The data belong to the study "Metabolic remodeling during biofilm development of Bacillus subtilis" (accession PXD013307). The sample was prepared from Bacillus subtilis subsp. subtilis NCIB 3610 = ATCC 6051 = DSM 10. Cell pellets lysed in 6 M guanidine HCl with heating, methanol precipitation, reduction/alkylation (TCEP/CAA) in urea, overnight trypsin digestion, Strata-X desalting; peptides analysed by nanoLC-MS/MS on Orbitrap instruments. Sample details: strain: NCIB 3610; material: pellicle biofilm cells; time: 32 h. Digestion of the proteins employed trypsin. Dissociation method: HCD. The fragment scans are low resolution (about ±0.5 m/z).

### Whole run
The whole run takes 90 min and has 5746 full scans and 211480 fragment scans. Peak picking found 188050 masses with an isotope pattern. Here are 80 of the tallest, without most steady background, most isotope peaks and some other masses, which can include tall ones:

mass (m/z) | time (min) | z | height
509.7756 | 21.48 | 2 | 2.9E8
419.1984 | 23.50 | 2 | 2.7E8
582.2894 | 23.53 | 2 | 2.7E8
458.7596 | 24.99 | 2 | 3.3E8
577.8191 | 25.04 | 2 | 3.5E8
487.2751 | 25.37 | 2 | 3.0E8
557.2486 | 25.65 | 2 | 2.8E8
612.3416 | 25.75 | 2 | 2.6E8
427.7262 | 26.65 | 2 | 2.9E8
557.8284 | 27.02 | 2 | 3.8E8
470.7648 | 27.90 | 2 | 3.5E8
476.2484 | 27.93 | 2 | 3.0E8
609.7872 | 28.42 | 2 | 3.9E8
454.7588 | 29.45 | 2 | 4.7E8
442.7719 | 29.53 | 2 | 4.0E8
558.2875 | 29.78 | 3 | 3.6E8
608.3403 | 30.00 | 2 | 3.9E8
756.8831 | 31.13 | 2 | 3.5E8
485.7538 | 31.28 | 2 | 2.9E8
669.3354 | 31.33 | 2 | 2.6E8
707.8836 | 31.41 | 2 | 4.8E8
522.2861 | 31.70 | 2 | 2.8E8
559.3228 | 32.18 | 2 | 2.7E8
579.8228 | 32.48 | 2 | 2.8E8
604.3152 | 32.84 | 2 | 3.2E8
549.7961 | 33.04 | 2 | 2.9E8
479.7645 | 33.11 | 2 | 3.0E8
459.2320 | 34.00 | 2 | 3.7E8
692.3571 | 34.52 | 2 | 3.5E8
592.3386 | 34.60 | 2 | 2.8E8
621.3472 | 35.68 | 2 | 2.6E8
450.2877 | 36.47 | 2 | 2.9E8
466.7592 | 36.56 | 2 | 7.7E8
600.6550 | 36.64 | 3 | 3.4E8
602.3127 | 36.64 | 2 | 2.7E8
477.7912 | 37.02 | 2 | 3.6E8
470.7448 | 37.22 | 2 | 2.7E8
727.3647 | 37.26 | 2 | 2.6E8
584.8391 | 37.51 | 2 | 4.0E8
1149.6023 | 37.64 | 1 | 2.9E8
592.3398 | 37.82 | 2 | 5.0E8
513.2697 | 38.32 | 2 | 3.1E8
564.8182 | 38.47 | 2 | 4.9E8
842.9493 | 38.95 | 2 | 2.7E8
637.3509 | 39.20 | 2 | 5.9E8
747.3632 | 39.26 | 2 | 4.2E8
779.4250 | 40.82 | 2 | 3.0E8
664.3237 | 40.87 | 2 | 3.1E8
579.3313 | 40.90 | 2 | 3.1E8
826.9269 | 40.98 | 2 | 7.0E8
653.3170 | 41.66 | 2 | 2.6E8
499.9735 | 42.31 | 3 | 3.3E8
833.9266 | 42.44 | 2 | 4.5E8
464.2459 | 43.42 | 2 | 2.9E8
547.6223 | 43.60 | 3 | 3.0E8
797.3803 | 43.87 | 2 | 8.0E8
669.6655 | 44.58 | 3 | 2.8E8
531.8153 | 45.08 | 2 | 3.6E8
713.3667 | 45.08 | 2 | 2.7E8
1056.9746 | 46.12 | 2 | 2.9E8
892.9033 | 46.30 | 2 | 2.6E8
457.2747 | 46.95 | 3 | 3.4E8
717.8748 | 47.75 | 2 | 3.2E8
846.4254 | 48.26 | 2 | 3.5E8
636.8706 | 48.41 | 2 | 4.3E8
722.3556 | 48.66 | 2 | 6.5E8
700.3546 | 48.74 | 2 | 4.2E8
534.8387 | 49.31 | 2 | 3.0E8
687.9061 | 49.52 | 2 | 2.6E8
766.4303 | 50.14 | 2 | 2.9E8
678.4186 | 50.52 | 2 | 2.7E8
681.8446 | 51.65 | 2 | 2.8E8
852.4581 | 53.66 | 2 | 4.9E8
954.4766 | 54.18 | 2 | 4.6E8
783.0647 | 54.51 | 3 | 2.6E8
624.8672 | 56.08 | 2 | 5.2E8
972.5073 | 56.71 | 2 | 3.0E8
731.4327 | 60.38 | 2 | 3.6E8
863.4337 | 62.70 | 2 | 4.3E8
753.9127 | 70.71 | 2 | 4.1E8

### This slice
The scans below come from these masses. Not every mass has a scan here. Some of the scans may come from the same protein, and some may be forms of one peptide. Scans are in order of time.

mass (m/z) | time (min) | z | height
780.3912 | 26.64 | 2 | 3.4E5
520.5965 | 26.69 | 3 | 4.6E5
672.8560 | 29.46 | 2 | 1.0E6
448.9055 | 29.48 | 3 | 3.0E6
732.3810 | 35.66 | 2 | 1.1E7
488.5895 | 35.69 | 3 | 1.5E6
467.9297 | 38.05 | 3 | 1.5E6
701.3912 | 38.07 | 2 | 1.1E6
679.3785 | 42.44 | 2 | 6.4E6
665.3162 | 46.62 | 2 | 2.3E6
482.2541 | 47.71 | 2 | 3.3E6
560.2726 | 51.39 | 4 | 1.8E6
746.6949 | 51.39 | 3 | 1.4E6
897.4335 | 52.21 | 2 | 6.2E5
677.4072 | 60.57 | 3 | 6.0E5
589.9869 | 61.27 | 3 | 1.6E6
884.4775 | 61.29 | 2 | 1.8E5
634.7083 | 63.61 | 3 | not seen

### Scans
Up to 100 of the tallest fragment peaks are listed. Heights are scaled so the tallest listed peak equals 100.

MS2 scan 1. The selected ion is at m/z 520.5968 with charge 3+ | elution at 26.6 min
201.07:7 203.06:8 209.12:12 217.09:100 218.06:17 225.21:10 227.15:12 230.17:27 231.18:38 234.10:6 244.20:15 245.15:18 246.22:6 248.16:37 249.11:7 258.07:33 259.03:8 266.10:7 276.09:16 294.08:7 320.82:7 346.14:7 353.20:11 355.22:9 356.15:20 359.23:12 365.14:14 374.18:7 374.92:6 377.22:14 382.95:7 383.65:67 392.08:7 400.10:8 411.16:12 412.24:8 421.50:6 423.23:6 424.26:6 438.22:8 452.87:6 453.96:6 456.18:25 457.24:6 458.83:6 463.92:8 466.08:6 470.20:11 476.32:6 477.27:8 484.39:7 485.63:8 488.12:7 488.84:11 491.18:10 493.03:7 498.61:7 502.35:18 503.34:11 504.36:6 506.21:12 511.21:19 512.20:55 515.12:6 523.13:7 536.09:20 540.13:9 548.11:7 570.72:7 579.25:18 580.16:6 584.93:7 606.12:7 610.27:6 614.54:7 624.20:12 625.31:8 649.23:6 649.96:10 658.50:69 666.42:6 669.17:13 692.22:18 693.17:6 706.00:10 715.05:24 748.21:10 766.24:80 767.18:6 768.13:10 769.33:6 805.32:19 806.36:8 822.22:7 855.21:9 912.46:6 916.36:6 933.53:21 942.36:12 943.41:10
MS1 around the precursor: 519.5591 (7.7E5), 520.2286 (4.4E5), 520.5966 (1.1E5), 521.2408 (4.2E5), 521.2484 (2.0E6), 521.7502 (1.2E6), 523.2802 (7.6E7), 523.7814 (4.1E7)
Peak labels:
mz,ion
276.09,y2 +EK
377.22,y3 +T
506.21,y4 +E
692.22,y6 +SV
805.32,y7 +I
933.53,y8 +Q
536.09,y9++ +H
579.25,y10++ +S
658.50,y12++ +SA
715.05,y13++ +L
245.15,b2 +ML
359.23,y3-H2O
227.15,b2-H2O
217.09,a2
693.17,y6 13C
806.36,y7 13C
Assignment: MLSASHQISVETEK
Confidence: 0.99
Other contenders: none in contention

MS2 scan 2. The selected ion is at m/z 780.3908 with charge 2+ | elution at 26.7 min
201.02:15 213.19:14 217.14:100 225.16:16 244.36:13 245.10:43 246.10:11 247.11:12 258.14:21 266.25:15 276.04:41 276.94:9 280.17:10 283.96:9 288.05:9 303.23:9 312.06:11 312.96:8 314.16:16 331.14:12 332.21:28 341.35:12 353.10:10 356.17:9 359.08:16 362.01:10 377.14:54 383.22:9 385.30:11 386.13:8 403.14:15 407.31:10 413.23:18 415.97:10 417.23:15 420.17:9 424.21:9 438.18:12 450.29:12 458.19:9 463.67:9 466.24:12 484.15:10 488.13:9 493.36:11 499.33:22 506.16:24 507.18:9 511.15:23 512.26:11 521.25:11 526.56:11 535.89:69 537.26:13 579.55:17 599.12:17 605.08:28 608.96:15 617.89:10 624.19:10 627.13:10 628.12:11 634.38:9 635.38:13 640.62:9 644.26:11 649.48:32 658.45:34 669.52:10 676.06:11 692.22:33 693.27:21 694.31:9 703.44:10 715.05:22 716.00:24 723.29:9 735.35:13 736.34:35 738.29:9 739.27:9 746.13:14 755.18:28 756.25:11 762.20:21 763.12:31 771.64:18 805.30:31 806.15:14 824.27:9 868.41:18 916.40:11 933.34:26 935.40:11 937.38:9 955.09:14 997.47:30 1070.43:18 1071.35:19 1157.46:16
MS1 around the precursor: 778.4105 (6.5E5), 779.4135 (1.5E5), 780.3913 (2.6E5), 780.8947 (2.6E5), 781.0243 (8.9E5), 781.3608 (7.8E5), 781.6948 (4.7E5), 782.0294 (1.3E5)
Same neutral mass as scan 1, at another charge and at about the same time. Shared peaks include scan 1's y2, y3, y4, y6, y7, y8, y9++ and y12++.
Peak labels:
mz,ion
276.04,y2 +EK
377.14,y3 +T
506.16,y4 +E
692.22,y6 +SV
805.30,y7 +I
933.34,y8 +Q
1070.43,y9 +H
535.89,y9++
1157.46,y10 +S
658.45,y12++ +SA
245.10,b2 +ML
403.14,b4 +SA
627.13,b6 +SH
755.18,b7 +Q
868.41,b8 +I
359.08,y3-H2O
488.13,y4-H2O
916.40,y8-NH3
937.38,b9-H2O
217.14,a2
507.18,y4 13C
756.25,b7 13C
806.15,y7 13C
Assignment: MLSASHQISVETEK
Confidence: 0.99
Other contenders: none in contention

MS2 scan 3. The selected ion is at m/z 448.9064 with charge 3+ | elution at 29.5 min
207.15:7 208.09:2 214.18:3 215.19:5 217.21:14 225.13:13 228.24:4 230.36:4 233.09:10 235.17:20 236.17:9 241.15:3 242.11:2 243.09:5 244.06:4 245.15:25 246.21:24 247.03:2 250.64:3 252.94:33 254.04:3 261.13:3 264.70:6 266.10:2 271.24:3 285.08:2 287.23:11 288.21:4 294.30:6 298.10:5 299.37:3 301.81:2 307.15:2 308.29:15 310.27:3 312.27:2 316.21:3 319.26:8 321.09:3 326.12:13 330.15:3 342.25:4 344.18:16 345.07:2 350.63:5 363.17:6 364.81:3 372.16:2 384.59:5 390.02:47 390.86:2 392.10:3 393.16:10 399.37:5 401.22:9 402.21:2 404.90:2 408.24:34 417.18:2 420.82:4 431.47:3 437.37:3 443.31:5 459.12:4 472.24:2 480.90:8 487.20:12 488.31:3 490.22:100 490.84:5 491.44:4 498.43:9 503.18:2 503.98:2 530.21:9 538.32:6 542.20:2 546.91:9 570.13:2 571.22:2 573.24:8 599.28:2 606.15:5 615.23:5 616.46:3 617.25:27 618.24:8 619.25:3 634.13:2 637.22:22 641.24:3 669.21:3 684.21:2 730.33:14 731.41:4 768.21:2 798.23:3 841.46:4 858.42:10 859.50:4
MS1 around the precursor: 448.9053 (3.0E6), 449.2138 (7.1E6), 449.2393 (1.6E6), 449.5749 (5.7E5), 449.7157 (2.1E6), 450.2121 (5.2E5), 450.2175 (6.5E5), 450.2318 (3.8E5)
Peak labels:
mz,ion
401.22,y3 +LIR
530.21,y4 +E
617.25,y5 +S
730.33,y6 +L
858.42,y7 +Q
498.43,y8++ +H
546.91,y9++ +P
252.94,b2 +DH
487.20,b4 +PH
308.29,b5++ +Q
408.24,b7++ +LS
402.21,y3 13C
488.31,b4 13C
618.24,y5 13C
731.41,y6 13C
859.50,y7 13C
Assignment: DHPHQLSELIR
Confidence: 0.99
Other contenders: none in contention

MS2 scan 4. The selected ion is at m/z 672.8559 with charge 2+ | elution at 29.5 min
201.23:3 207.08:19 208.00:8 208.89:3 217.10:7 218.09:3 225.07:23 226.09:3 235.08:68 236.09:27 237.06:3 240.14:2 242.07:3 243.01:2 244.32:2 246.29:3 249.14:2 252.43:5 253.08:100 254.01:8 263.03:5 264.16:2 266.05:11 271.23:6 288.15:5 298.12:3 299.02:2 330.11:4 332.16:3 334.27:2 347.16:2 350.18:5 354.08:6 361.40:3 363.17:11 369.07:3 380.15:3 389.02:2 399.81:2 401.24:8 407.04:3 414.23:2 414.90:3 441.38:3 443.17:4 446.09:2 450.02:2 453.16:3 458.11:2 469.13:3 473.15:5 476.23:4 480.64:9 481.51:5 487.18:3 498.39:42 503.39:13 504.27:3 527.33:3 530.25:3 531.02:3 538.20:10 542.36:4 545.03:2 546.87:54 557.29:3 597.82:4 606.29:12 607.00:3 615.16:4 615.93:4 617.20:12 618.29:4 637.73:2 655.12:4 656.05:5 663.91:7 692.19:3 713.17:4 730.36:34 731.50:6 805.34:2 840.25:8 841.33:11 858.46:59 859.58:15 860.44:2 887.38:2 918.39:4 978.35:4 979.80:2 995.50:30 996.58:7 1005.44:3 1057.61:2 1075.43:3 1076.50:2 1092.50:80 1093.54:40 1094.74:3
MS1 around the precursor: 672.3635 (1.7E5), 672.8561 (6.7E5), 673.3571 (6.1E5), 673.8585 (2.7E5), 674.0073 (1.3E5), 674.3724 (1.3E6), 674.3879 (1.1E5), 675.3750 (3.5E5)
Same neutral mass as scan 3, at another charge and at about the same time. Shared peaks include scan 3's b4, y3, y4, y5, y6, y7, y8++ and y9++.
Peak labels:
mz,ion
288.15,y2 +IR
401.24,y3 +L
530.25,y4 +E
617.20,y5 +S
730.36,y6 +L
858.46,y7 +Q
995.50,y8 +H
498.39,y8++
1092.50,y9 +P
546.87,y9++
253.08,b2 +DH
350.18,b3 +P
487.18,b4 +H
615.16,b5 +Q
841.33,y7-NH3
606.29,y10-H2O++
235.08,b2-H2O
332.16,b3-H2O
469.13,b4-H2O
225.07,a2
618.29,y5 13C
731.50,y6 13C
859.58,y7 13C
996.58,y8 13C
1093.54,y9 13C
Assignment: DHPHQLSELIR
Confidence: 0.99
Other contenders: none in contention

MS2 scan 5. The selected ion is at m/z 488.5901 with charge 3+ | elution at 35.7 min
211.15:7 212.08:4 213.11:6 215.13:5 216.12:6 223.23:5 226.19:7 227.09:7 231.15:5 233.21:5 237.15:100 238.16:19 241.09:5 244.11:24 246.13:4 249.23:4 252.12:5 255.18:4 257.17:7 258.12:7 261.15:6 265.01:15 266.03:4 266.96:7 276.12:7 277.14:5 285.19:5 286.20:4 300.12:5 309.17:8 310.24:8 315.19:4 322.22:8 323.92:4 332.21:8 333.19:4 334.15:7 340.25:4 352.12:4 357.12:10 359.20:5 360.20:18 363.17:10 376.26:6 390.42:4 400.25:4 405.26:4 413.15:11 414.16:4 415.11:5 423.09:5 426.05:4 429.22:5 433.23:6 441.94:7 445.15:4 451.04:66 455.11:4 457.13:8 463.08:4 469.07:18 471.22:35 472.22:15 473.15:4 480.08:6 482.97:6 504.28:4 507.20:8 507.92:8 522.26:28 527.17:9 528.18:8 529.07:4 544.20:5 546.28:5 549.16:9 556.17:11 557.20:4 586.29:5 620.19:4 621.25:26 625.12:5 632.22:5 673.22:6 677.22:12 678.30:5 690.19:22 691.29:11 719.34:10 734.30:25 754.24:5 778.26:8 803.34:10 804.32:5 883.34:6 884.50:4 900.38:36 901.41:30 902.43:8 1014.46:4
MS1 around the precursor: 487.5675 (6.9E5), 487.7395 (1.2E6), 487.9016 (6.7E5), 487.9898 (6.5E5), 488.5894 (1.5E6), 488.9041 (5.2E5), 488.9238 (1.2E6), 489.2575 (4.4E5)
Peak labels:
mz,ion
276.12,y2 +EK
413.15,y3 +H
527.17,y4 +N
690.19,y5 +Y
803.34,y6 +I
900.38,y7 +P
507.20,y8++ +L
265.01,b2 +TY
352.12,b3 +S
469.07,b8++
237.15,a2
451.04,y7++ or b4
691.29,y5 13C
804.32,y6 13C
Assignment: TYSVLPIYNHEK
Confidence: 0.99
Other contenders: none in contention

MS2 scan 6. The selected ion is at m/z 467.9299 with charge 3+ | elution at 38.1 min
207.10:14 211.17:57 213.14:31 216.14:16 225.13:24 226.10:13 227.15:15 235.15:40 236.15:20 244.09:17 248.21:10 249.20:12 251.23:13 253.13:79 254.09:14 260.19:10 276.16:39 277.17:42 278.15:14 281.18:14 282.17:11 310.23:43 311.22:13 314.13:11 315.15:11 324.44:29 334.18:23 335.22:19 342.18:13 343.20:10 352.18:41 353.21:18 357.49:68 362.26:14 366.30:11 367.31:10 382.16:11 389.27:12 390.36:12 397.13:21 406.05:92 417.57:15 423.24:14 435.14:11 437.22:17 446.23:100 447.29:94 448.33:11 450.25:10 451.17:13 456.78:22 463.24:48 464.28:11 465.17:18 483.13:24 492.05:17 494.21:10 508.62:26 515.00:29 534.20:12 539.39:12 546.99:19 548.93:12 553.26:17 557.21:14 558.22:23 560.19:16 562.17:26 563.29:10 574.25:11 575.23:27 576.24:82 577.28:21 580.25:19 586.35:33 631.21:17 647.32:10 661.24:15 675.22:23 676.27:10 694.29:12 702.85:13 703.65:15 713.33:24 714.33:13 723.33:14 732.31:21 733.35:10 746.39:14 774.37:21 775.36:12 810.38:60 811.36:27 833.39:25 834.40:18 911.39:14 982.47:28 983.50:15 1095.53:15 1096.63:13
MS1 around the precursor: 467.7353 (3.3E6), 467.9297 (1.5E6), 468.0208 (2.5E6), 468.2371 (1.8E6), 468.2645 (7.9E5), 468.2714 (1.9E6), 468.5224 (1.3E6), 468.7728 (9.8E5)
Peak labels:
mz,ion
260.19,y2 +LK
397.13,y3 +H
560.19,y4 +Y
631.21,y5 +A
732.31,y6 +T
833.39,y7 +T
417.57,y7++
244.09,b2 +NE
216.14,a2
733.35,y6 13C
Assignment: NELLVTTAYHLK
Confidence: 0.90
Other contenders: none in contention

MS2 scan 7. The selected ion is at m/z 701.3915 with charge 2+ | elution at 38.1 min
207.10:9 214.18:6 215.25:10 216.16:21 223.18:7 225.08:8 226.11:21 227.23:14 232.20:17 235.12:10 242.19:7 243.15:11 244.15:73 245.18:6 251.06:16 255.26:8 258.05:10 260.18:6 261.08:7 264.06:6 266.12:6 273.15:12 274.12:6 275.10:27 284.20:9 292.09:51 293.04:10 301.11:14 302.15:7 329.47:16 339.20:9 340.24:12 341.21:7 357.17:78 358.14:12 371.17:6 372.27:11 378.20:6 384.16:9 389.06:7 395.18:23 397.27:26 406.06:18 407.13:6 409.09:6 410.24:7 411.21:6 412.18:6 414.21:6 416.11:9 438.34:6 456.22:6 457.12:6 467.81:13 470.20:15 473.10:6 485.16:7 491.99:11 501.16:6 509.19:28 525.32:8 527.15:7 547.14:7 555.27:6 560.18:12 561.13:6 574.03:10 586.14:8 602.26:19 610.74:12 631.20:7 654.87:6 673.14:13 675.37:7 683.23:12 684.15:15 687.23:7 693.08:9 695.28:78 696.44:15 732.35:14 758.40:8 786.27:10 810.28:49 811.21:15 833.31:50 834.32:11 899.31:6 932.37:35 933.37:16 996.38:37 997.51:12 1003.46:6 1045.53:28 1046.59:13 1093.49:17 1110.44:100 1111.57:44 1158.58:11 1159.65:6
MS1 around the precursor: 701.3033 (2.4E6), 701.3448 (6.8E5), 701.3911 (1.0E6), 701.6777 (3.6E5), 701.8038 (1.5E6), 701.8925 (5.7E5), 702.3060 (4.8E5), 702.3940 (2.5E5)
Same neutral mass as scan 6, at another charge and at about the same time. Recurring here: scan 6's b2, y2, y3, y4, y5, y6 and y7.
Peak labels:
mz,ion
260.18,y2 +LK
397.27,y3 +H
560.18,y4 +Y
631.20,y5 +A
732.35,y6 +T
833.31,y7 +T
932.37,y8 +V
1045.53,y9 +L
1158.58,y10 +L
244.15,b2 +NE
357.17,b3 +L
470.20,b4 +L
242.19,y2-H2O
243.15,y2-NH3
226.11,b2-H2O
339.20,b3-H2O
340.24,b3-NH3
216.16,a2
358.14,b3 13C
834.32,y7 13C
933.37,y8 13C
1046.59,y9 13C
1159.65,y10 13C
Assignment: NELLVTTAYHLK
Confidence: 0.99
Other contenders: none in contention

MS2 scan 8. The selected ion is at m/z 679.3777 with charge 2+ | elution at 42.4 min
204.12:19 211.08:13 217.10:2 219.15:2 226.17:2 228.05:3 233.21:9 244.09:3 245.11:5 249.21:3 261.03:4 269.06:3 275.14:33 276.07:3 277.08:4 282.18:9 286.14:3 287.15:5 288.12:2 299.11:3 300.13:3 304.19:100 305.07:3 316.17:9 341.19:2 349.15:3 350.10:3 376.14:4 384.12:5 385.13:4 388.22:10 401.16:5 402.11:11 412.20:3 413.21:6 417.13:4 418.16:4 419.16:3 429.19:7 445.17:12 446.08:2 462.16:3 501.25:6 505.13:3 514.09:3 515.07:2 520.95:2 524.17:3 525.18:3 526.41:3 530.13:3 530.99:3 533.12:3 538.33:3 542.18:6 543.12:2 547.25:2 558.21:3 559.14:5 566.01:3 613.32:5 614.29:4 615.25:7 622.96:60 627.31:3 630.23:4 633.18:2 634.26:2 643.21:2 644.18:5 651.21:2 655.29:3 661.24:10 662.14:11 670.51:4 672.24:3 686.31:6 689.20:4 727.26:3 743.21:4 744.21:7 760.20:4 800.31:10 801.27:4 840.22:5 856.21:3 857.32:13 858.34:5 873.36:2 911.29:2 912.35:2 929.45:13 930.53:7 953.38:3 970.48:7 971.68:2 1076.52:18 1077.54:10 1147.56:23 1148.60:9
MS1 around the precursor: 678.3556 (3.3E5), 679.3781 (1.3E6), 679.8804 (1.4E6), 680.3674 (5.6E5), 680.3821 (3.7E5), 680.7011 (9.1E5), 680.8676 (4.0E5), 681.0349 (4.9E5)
Peak labels:
mz,ion
204.12,y2 +GK
275.14,y3 +A
388.22,y4 +I
501.25,y5 +L
615.25,y6 +N
686.31,y7 +A
800.31,y8 +N
929.45,y9 +E
1076.52,y10 +F
1147.56,y11 +A
622.96,y12++ +P
211.08,b2 +IP
282.18,b3 +A
429.19,b4 +F
558.21,b5 +E
672.24,b6 +N
857.32,b8 +AN
970.48,b9 +L
655.29,b6-NH3
953.38,b9-NH3
401.16,a4
801.27,y8 13C
858.34,b8 13C
930.53,y9 13C
971.68,b9 13C
1077.54,y10 13C
1148.60,y11 13C
Assignment: IPAFENANLIAGK
Confidence: 0.99
Other contenders: none in contention

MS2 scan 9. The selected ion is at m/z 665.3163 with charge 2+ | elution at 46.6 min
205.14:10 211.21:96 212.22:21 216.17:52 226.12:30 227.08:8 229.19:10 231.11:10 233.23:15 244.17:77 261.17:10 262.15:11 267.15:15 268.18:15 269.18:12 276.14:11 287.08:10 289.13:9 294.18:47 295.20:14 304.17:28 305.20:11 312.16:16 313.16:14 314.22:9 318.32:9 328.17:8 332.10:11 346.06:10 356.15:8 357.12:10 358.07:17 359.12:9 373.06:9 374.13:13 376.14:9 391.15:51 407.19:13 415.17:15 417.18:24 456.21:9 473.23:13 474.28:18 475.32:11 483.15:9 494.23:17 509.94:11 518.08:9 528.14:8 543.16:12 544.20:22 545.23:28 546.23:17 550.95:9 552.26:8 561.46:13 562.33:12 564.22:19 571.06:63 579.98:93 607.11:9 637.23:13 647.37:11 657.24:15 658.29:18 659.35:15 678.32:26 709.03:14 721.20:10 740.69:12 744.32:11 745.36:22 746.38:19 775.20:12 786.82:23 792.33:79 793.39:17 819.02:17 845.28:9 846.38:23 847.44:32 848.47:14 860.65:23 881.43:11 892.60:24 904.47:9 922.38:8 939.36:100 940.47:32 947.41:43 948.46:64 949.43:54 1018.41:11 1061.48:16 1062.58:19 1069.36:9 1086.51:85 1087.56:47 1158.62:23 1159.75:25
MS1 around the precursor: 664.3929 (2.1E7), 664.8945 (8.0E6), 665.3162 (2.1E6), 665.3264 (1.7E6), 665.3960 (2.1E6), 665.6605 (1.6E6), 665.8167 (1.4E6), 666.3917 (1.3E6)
Peak labels:
mz,ion
304.17,y2 +ER
417.18,y3 +I
564.22,y4 +F
678.32,y5 +N
792.33,y6 +N
939.36,y7 +F
1086.51,y8 +F
244.17,b2 +NE
391.15,b3 +F
287.08,y2-NH3
922.38,y7-NH3
226.12,b2-H2O
373.06,b3-H2O
374.13,b3-NH3
216.17,a2
793.39,y6 13C
940.47,y7 13C
1087.56,y8 13C
Assignment: NEFFNNFIER
Confidence: 0.99
Other contenders: none in contention

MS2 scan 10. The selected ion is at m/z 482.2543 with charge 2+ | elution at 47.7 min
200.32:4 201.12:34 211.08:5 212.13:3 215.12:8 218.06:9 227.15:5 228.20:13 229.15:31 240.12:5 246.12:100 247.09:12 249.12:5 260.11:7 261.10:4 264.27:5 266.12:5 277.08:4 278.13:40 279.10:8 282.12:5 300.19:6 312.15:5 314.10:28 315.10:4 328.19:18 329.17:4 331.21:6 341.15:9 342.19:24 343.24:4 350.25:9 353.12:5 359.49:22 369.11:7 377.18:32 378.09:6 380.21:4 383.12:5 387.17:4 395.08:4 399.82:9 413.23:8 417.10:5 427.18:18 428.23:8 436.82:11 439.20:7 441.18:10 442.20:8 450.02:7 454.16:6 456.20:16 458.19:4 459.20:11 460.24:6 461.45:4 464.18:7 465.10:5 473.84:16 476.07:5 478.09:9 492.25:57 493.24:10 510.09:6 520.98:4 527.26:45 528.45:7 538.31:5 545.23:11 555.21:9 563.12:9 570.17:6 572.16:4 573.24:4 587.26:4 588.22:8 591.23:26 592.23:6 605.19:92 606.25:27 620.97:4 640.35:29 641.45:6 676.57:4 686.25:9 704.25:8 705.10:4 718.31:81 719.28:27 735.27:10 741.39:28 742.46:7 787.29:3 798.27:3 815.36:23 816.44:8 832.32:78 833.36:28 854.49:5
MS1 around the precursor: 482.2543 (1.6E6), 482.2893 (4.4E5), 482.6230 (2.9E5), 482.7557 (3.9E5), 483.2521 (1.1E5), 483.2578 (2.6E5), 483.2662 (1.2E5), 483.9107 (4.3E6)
Peak labels:
mz,ion
278.13,y2 +MK
377.18,y3 +V
492.25,y4 +D
605.19,y5 +L
718.31,y6 +I
832.32,y7 +N
246.12,b2 +MN
686.25,b6
260.11,y2-H2O
815.36,y7-NH3
229.15,b2-NH3
341.15,b3-H2O
342.19,b3-NH3
454.16,b4-H2O
218.06,a2
331.21,a3
378.09,y3 13C
493.24,y4 13C
606.25,y5 13C
719.28,y6 13C
816.44,y7-NH3 13C
833.36,y7 13C
Assignment: MNILDVMK
Confidence: 0.99
Other contenders: none in contention

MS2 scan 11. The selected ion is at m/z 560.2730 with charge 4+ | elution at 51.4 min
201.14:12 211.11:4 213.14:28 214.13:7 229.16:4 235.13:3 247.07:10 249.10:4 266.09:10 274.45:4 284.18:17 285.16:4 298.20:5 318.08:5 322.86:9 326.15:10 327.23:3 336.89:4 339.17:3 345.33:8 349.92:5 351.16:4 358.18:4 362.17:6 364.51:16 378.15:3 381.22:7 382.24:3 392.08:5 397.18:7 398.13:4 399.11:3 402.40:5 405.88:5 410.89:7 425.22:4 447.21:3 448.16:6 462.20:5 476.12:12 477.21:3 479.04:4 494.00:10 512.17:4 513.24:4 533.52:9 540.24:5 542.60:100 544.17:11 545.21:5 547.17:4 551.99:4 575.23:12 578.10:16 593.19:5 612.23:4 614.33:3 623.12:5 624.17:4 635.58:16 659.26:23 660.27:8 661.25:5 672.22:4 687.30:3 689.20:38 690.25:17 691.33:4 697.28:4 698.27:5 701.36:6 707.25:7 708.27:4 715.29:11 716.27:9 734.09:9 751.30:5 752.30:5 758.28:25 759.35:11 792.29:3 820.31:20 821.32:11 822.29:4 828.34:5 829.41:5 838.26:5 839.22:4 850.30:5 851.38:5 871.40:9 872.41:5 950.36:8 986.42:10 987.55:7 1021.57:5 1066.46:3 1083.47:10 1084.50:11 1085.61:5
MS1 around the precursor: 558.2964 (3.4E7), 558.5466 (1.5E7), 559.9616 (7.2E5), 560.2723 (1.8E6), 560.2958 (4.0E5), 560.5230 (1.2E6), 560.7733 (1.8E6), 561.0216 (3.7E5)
Peak labels:
mz,ion
284.18,y2 +HK
397.18,y3 +L
544.17,y4 +F
659.26,y5 +D
758.28,y6 +V
871.40,y7 +I
986.42,y8 +D
1083.47,y9 +P
635.58,y11++ +DA
593.19,b5
707.25,b6 +N
838.26,b7 +M
1084.50,b9 +MD
266.09,y2-H2O
476.12,b4-H2O
575.23,b5-H2O
689.20,b6-H2O
820.31,b7-H2O
494.00,b4 or y8++
542.60,b9++ or y9++
578.10,b10++ or y10++
477.21,b4-H2O 13C
545.21,y4 13C
660.27,y5 13C
759.35,y6 13C
821.32,b7-H2O 13C
872.41,y7 13C
987.55,y8 13C
1085.61,b9 13C
Assignment: EVQHVNMMDAPDIVDFLHK
Confidence: 0.99
Other contenders: none in contention

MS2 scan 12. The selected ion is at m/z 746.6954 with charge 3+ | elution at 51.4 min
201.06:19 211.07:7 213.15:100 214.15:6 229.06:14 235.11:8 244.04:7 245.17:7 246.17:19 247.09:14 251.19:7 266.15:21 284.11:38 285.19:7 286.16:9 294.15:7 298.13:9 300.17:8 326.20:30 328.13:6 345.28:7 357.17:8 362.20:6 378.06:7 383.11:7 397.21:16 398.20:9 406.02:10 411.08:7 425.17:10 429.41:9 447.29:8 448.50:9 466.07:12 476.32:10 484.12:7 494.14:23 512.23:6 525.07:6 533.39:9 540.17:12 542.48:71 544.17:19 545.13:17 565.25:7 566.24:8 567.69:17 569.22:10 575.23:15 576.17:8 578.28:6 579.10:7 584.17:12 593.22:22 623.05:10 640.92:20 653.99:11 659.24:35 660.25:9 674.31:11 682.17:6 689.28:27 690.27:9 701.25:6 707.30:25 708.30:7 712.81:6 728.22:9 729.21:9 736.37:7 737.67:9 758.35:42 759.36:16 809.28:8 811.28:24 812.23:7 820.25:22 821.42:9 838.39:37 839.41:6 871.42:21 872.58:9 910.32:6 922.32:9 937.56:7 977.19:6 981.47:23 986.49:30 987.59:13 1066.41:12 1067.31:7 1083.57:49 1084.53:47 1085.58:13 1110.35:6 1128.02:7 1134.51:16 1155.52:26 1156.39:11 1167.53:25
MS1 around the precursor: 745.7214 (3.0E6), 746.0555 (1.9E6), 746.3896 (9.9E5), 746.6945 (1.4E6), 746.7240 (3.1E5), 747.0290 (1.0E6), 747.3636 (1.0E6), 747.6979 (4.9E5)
The same neutral mass as scan 11, at another charge and at about the same time. Recurring here: scan 11's y2, y3, y4, y5, y6, y7, y8 and y9.
Peak labels:
mz,ion
284.11,y2 +HK
397.21,y3 +L
544.17,y4 +F
659.24,y5 +D
758.35,y6 +V
871.42,y7 +I
986.49,y8 +D
1083.57,y9 +P
542.48,y9++
229.06,b2 +EV
357.17,b3 +Q
494.14,b4 +H
593.22,b5 +V
707.30,b6 +N
838.39,b7 +M
1155.52,b10 +MDA
211.07,b2-H2O
575.23,b5-H2O
689.28,b6-H2O
201.06,a2
565.25,a5
660.25,y5 13C
708.30,b6 13C
759.36,y6 13C
839.41,b7 13C
872.58,y7 13C
987.59,y8 13C
1156.39,b10 13C
Assignment: EVQHVNMMDAPDIVDFLHK
Confidence: 0.99
Other contenders: none in contention

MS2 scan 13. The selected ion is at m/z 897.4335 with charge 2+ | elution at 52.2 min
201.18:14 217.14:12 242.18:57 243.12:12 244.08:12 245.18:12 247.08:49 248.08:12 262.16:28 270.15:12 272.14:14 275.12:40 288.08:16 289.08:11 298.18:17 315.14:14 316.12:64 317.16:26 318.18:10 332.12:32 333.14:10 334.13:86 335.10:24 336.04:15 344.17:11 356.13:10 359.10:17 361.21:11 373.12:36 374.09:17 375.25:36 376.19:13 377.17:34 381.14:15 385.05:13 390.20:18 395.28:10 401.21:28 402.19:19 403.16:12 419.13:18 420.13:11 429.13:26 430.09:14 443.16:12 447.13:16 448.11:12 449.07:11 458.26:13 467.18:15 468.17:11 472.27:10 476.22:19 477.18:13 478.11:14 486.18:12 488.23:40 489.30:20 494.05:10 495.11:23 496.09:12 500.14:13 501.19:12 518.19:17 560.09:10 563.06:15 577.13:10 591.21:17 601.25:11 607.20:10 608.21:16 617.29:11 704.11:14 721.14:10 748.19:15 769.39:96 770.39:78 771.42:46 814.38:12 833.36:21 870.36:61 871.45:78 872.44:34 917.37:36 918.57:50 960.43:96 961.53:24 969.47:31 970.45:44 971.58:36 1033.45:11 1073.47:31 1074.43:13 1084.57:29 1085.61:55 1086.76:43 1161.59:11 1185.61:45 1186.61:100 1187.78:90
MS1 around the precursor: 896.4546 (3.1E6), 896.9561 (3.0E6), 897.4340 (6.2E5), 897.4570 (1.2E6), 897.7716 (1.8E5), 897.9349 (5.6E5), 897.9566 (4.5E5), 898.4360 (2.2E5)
Peak labels:
mz,ion
262.16,y2 +DK
390.20,y4 +AG
518.19,y5 +Q
617.29,y6 +V
748.19,y7 +M
960.43,y9 +PD
1073.47,y10 +I
1186.61,y11 +L
275.12,b2 +NC[+57.0215]
332.12,b3 +G
495.11,b4 +Y
608.21,b5 +L
721.14,b6 +L
244.08,y2-H2O
315.14,b3-NH3
478.11,b4-NH3
591.21,b5-NH3
247.08,a2
467.18,a4
961.53,y9 13C
1074.43,y10 13C
1187.78,y11 13C
Assignment: NC[+57.0215]GYLLIPDMVQAGDK
Confidence: 0.99
Other contenders: none in contention

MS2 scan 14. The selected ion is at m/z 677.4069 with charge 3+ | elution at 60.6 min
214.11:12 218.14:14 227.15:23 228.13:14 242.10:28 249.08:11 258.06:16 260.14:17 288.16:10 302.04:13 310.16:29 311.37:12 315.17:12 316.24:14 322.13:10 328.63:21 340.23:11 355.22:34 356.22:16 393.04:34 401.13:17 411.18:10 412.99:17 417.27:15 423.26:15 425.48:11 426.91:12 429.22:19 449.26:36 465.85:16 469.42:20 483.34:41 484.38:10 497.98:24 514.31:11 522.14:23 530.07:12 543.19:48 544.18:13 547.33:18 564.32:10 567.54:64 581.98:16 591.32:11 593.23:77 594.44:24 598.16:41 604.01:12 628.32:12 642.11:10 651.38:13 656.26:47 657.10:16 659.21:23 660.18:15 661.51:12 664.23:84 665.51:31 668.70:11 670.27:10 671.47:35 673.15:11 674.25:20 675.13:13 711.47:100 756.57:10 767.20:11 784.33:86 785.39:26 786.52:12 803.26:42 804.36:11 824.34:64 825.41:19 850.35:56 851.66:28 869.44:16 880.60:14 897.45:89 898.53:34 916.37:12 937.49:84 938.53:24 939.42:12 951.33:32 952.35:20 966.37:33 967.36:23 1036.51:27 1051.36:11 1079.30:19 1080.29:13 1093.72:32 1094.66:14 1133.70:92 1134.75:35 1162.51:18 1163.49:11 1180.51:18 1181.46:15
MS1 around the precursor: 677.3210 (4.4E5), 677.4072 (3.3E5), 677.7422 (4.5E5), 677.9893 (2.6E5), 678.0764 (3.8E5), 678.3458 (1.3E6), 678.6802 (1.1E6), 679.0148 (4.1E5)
Peak labels:
mz,ion
218.14,y2 +AK
355.22,y3 +H
483.34,y4 +Q
598.16,y5 +D
711.47,y6 +L
824.34,y7 +L
937.49,y8 +L
1036.51,y9 +V
1133.70,y10 +P
567.54,y10++
951.33,y17++
315.17,b3 +KVS
543.19,b5 +DI
656.26,b6 +L
328.63,b6++
784.33,b7 +Q
393.04,b7++
897.45,b8 +L
449.26,b8++
497.98,b9++ +P
1093.72,b10 +V
547.33,b10++
604.01,b11++ +L
671.47,p-H2O+++
484.38,y4 13C
544.18,b5 13C
657.10,b6 13C
785.39,b7 13C
825.41,y7 13C
898.53,b8 13C
938.53,y8 13C
1094.66,b10 13C
1134.75,y10 13C
Assignment: KVSDILQLPVLLLDQHAK
Confidence: 0.50
Other contenders: KVSDLLQLPVLLLDQHAK (0.50)
Mass alone cannot separate the I and L versions.

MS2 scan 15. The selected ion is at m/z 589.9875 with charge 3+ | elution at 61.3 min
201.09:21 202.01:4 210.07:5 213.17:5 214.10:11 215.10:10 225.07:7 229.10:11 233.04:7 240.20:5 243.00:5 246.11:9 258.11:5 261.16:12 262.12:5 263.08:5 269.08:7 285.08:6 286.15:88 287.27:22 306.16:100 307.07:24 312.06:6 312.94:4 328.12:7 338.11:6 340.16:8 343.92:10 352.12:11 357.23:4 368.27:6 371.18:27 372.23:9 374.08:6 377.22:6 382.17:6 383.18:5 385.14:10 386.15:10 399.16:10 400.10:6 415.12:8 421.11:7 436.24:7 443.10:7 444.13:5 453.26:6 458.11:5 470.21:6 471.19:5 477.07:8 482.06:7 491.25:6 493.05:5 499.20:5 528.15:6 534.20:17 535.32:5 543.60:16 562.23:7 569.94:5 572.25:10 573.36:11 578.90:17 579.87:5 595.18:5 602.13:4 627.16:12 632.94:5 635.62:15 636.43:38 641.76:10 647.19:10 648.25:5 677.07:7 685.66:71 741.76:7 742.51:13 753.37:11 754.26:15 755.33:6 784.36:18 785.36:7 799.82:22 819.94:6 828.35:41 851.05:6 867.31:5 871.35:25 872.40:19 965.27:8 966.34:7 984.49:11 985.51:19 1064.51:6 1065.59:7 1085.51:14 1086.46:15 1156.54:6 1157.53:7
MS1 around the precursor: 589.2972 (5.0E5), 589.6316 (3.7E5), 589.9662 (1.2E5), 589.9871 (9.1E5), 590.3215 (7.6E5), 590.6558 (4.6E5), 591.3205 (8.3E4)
Peak labels:
mz,ion
306.16,y2 +MR
421.11,y3 +D
534.20,y4 +L
647.19,y5 +I
871.35,y7 +SH
1085.51,y9 +TL
543.60,y9++
1156.54,y10 +A
578.90,y10++
685.66,y12++ +VN
799.82,y14++ +DI
828.35,y15++ +G
286.15,b3 +LGD
399.16,b4 +I
258.11,a3
371.18,a4
784.36,y6 or b8
984.49,y8 or b10
535.32,y4 13C
648.25,y5 13C
Assignment: LGDIVNATLSHILDMR
Confidence: 0.99
Other contenders: none in contention

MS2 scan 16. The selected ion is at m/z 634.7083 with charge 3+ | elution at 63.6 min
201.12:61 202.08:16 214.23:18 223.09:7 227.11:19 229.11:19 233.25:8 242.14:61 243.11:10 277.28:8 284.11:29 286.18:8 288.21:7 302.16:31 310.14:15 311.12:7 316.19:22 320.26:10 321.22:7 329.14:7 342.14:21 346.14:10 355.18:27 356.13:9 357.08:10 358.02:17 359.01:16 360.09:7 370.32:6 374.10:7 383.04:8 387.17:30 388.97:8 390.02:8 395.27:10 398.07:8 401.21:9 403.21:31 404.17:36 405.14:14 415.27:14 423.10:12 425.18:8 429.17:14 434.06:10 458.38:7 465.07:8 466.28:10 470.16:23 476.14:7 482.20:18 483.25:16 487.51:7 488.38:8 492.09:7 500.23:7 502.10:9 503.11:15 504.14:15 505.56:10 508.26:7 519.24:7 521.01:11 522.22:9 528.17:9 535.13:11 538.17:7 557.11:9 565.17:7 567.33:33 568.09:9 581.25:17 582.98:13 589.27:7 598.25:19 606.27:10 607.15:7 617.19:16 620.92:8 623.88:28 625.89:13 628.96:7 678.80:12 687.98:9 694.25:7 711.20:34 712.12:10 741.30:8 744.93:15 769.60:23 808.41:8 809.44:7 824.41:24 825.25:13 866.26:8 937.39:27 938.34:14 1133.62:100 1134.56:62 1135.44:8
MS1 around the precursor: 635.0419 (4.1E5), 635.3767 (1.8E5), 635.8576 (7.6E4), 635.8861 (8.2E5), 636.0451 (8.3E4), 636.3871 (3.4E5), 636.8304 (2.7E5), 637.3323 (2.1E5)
Peak labels:
mz,ion
355.18,y3 +HAK
242.14,y4++ +Q
598.25,y5 +D
711.20,y6 +L
824.41,y7 +L
1133.62,y10 +PVL
567.33,y10++
623.88,y11++ +L
687.98,y12++ +Q
744.93,y13++ +L
302.16,b3 +VSD
415.27,b4 +I
528.17,b5 +L
201.12,y2-NH3
581.25,y5-NH3
284.11,b3-H2O
387.17,a4
500.23,a5
356.13,y3 13C
712.12,y6 13C
825.25,y7 13C
1134.56,y10 13C
Assignment: VSDILQLPVLLLDQHAK
Confidence: 0.50
Other contenders: VSDLLQLPVLLLDQHAK (0.50)
Mass alone cannot separate the I and L versions.

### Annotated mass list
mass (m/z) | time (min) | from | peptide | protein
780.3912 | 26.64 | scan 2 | MLSASHQISVETEK | pucR
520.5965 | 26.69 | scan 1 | MLSASHQISVETEK | pucR
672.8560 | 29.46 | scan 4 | DHPHQLSELIR | pucR
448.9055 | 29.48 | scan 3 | DHPHQLSELIR | pucR
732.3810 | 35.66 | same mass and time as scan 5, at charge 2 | TYSVLPIYNHEK | pucR
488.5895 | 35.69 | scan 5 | TYSVLPIYNHEK | pucR
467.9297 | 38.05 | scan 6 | NELLVTTAYHLK | pucR
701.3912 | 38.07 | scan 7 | NELLVTTAYHLK | pucR
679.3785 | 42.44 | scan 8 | IPAFENANLIAGK | pucR
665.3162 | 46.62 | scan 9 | NEFFNNFIER | pucR
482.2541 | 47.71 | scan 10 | MNILDVMK | pucR
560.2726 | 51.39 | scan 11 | EVQHVNMMDAPDIVDFLHK | pucR
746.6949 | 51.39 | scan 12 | EVQHVNMMDAPDIVDFLHK | pucR
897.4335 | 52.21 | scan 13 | NC[+57.0215]GYLLIPDMVQAGDK | pucR
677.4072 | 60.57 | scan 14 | KVSDILQLPVLLLDQHAK (I or L uncertain) | pucR
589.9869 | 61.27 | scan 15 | LGDIVNATLSHILDMR | pucR
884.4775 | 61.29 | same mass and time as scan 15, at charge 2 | LGDIVNATLSHILDMR | pucR
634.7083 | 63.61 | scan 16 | VSDILQLPVLLLDQHAK (I or L uncertain) | pucR

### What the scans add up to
- Scans 1, 2, 3, 4, 5, 6, 7, 8, 9, 10, 11, 12, 13, 14, 15 and 16: 12 peptides of Purine catabolism regulatory protein (pucR, O32138). These scans cover residues 1-21, 27-68, 113-128, 158-189, 213-240 and 272-281 of its 531 residues.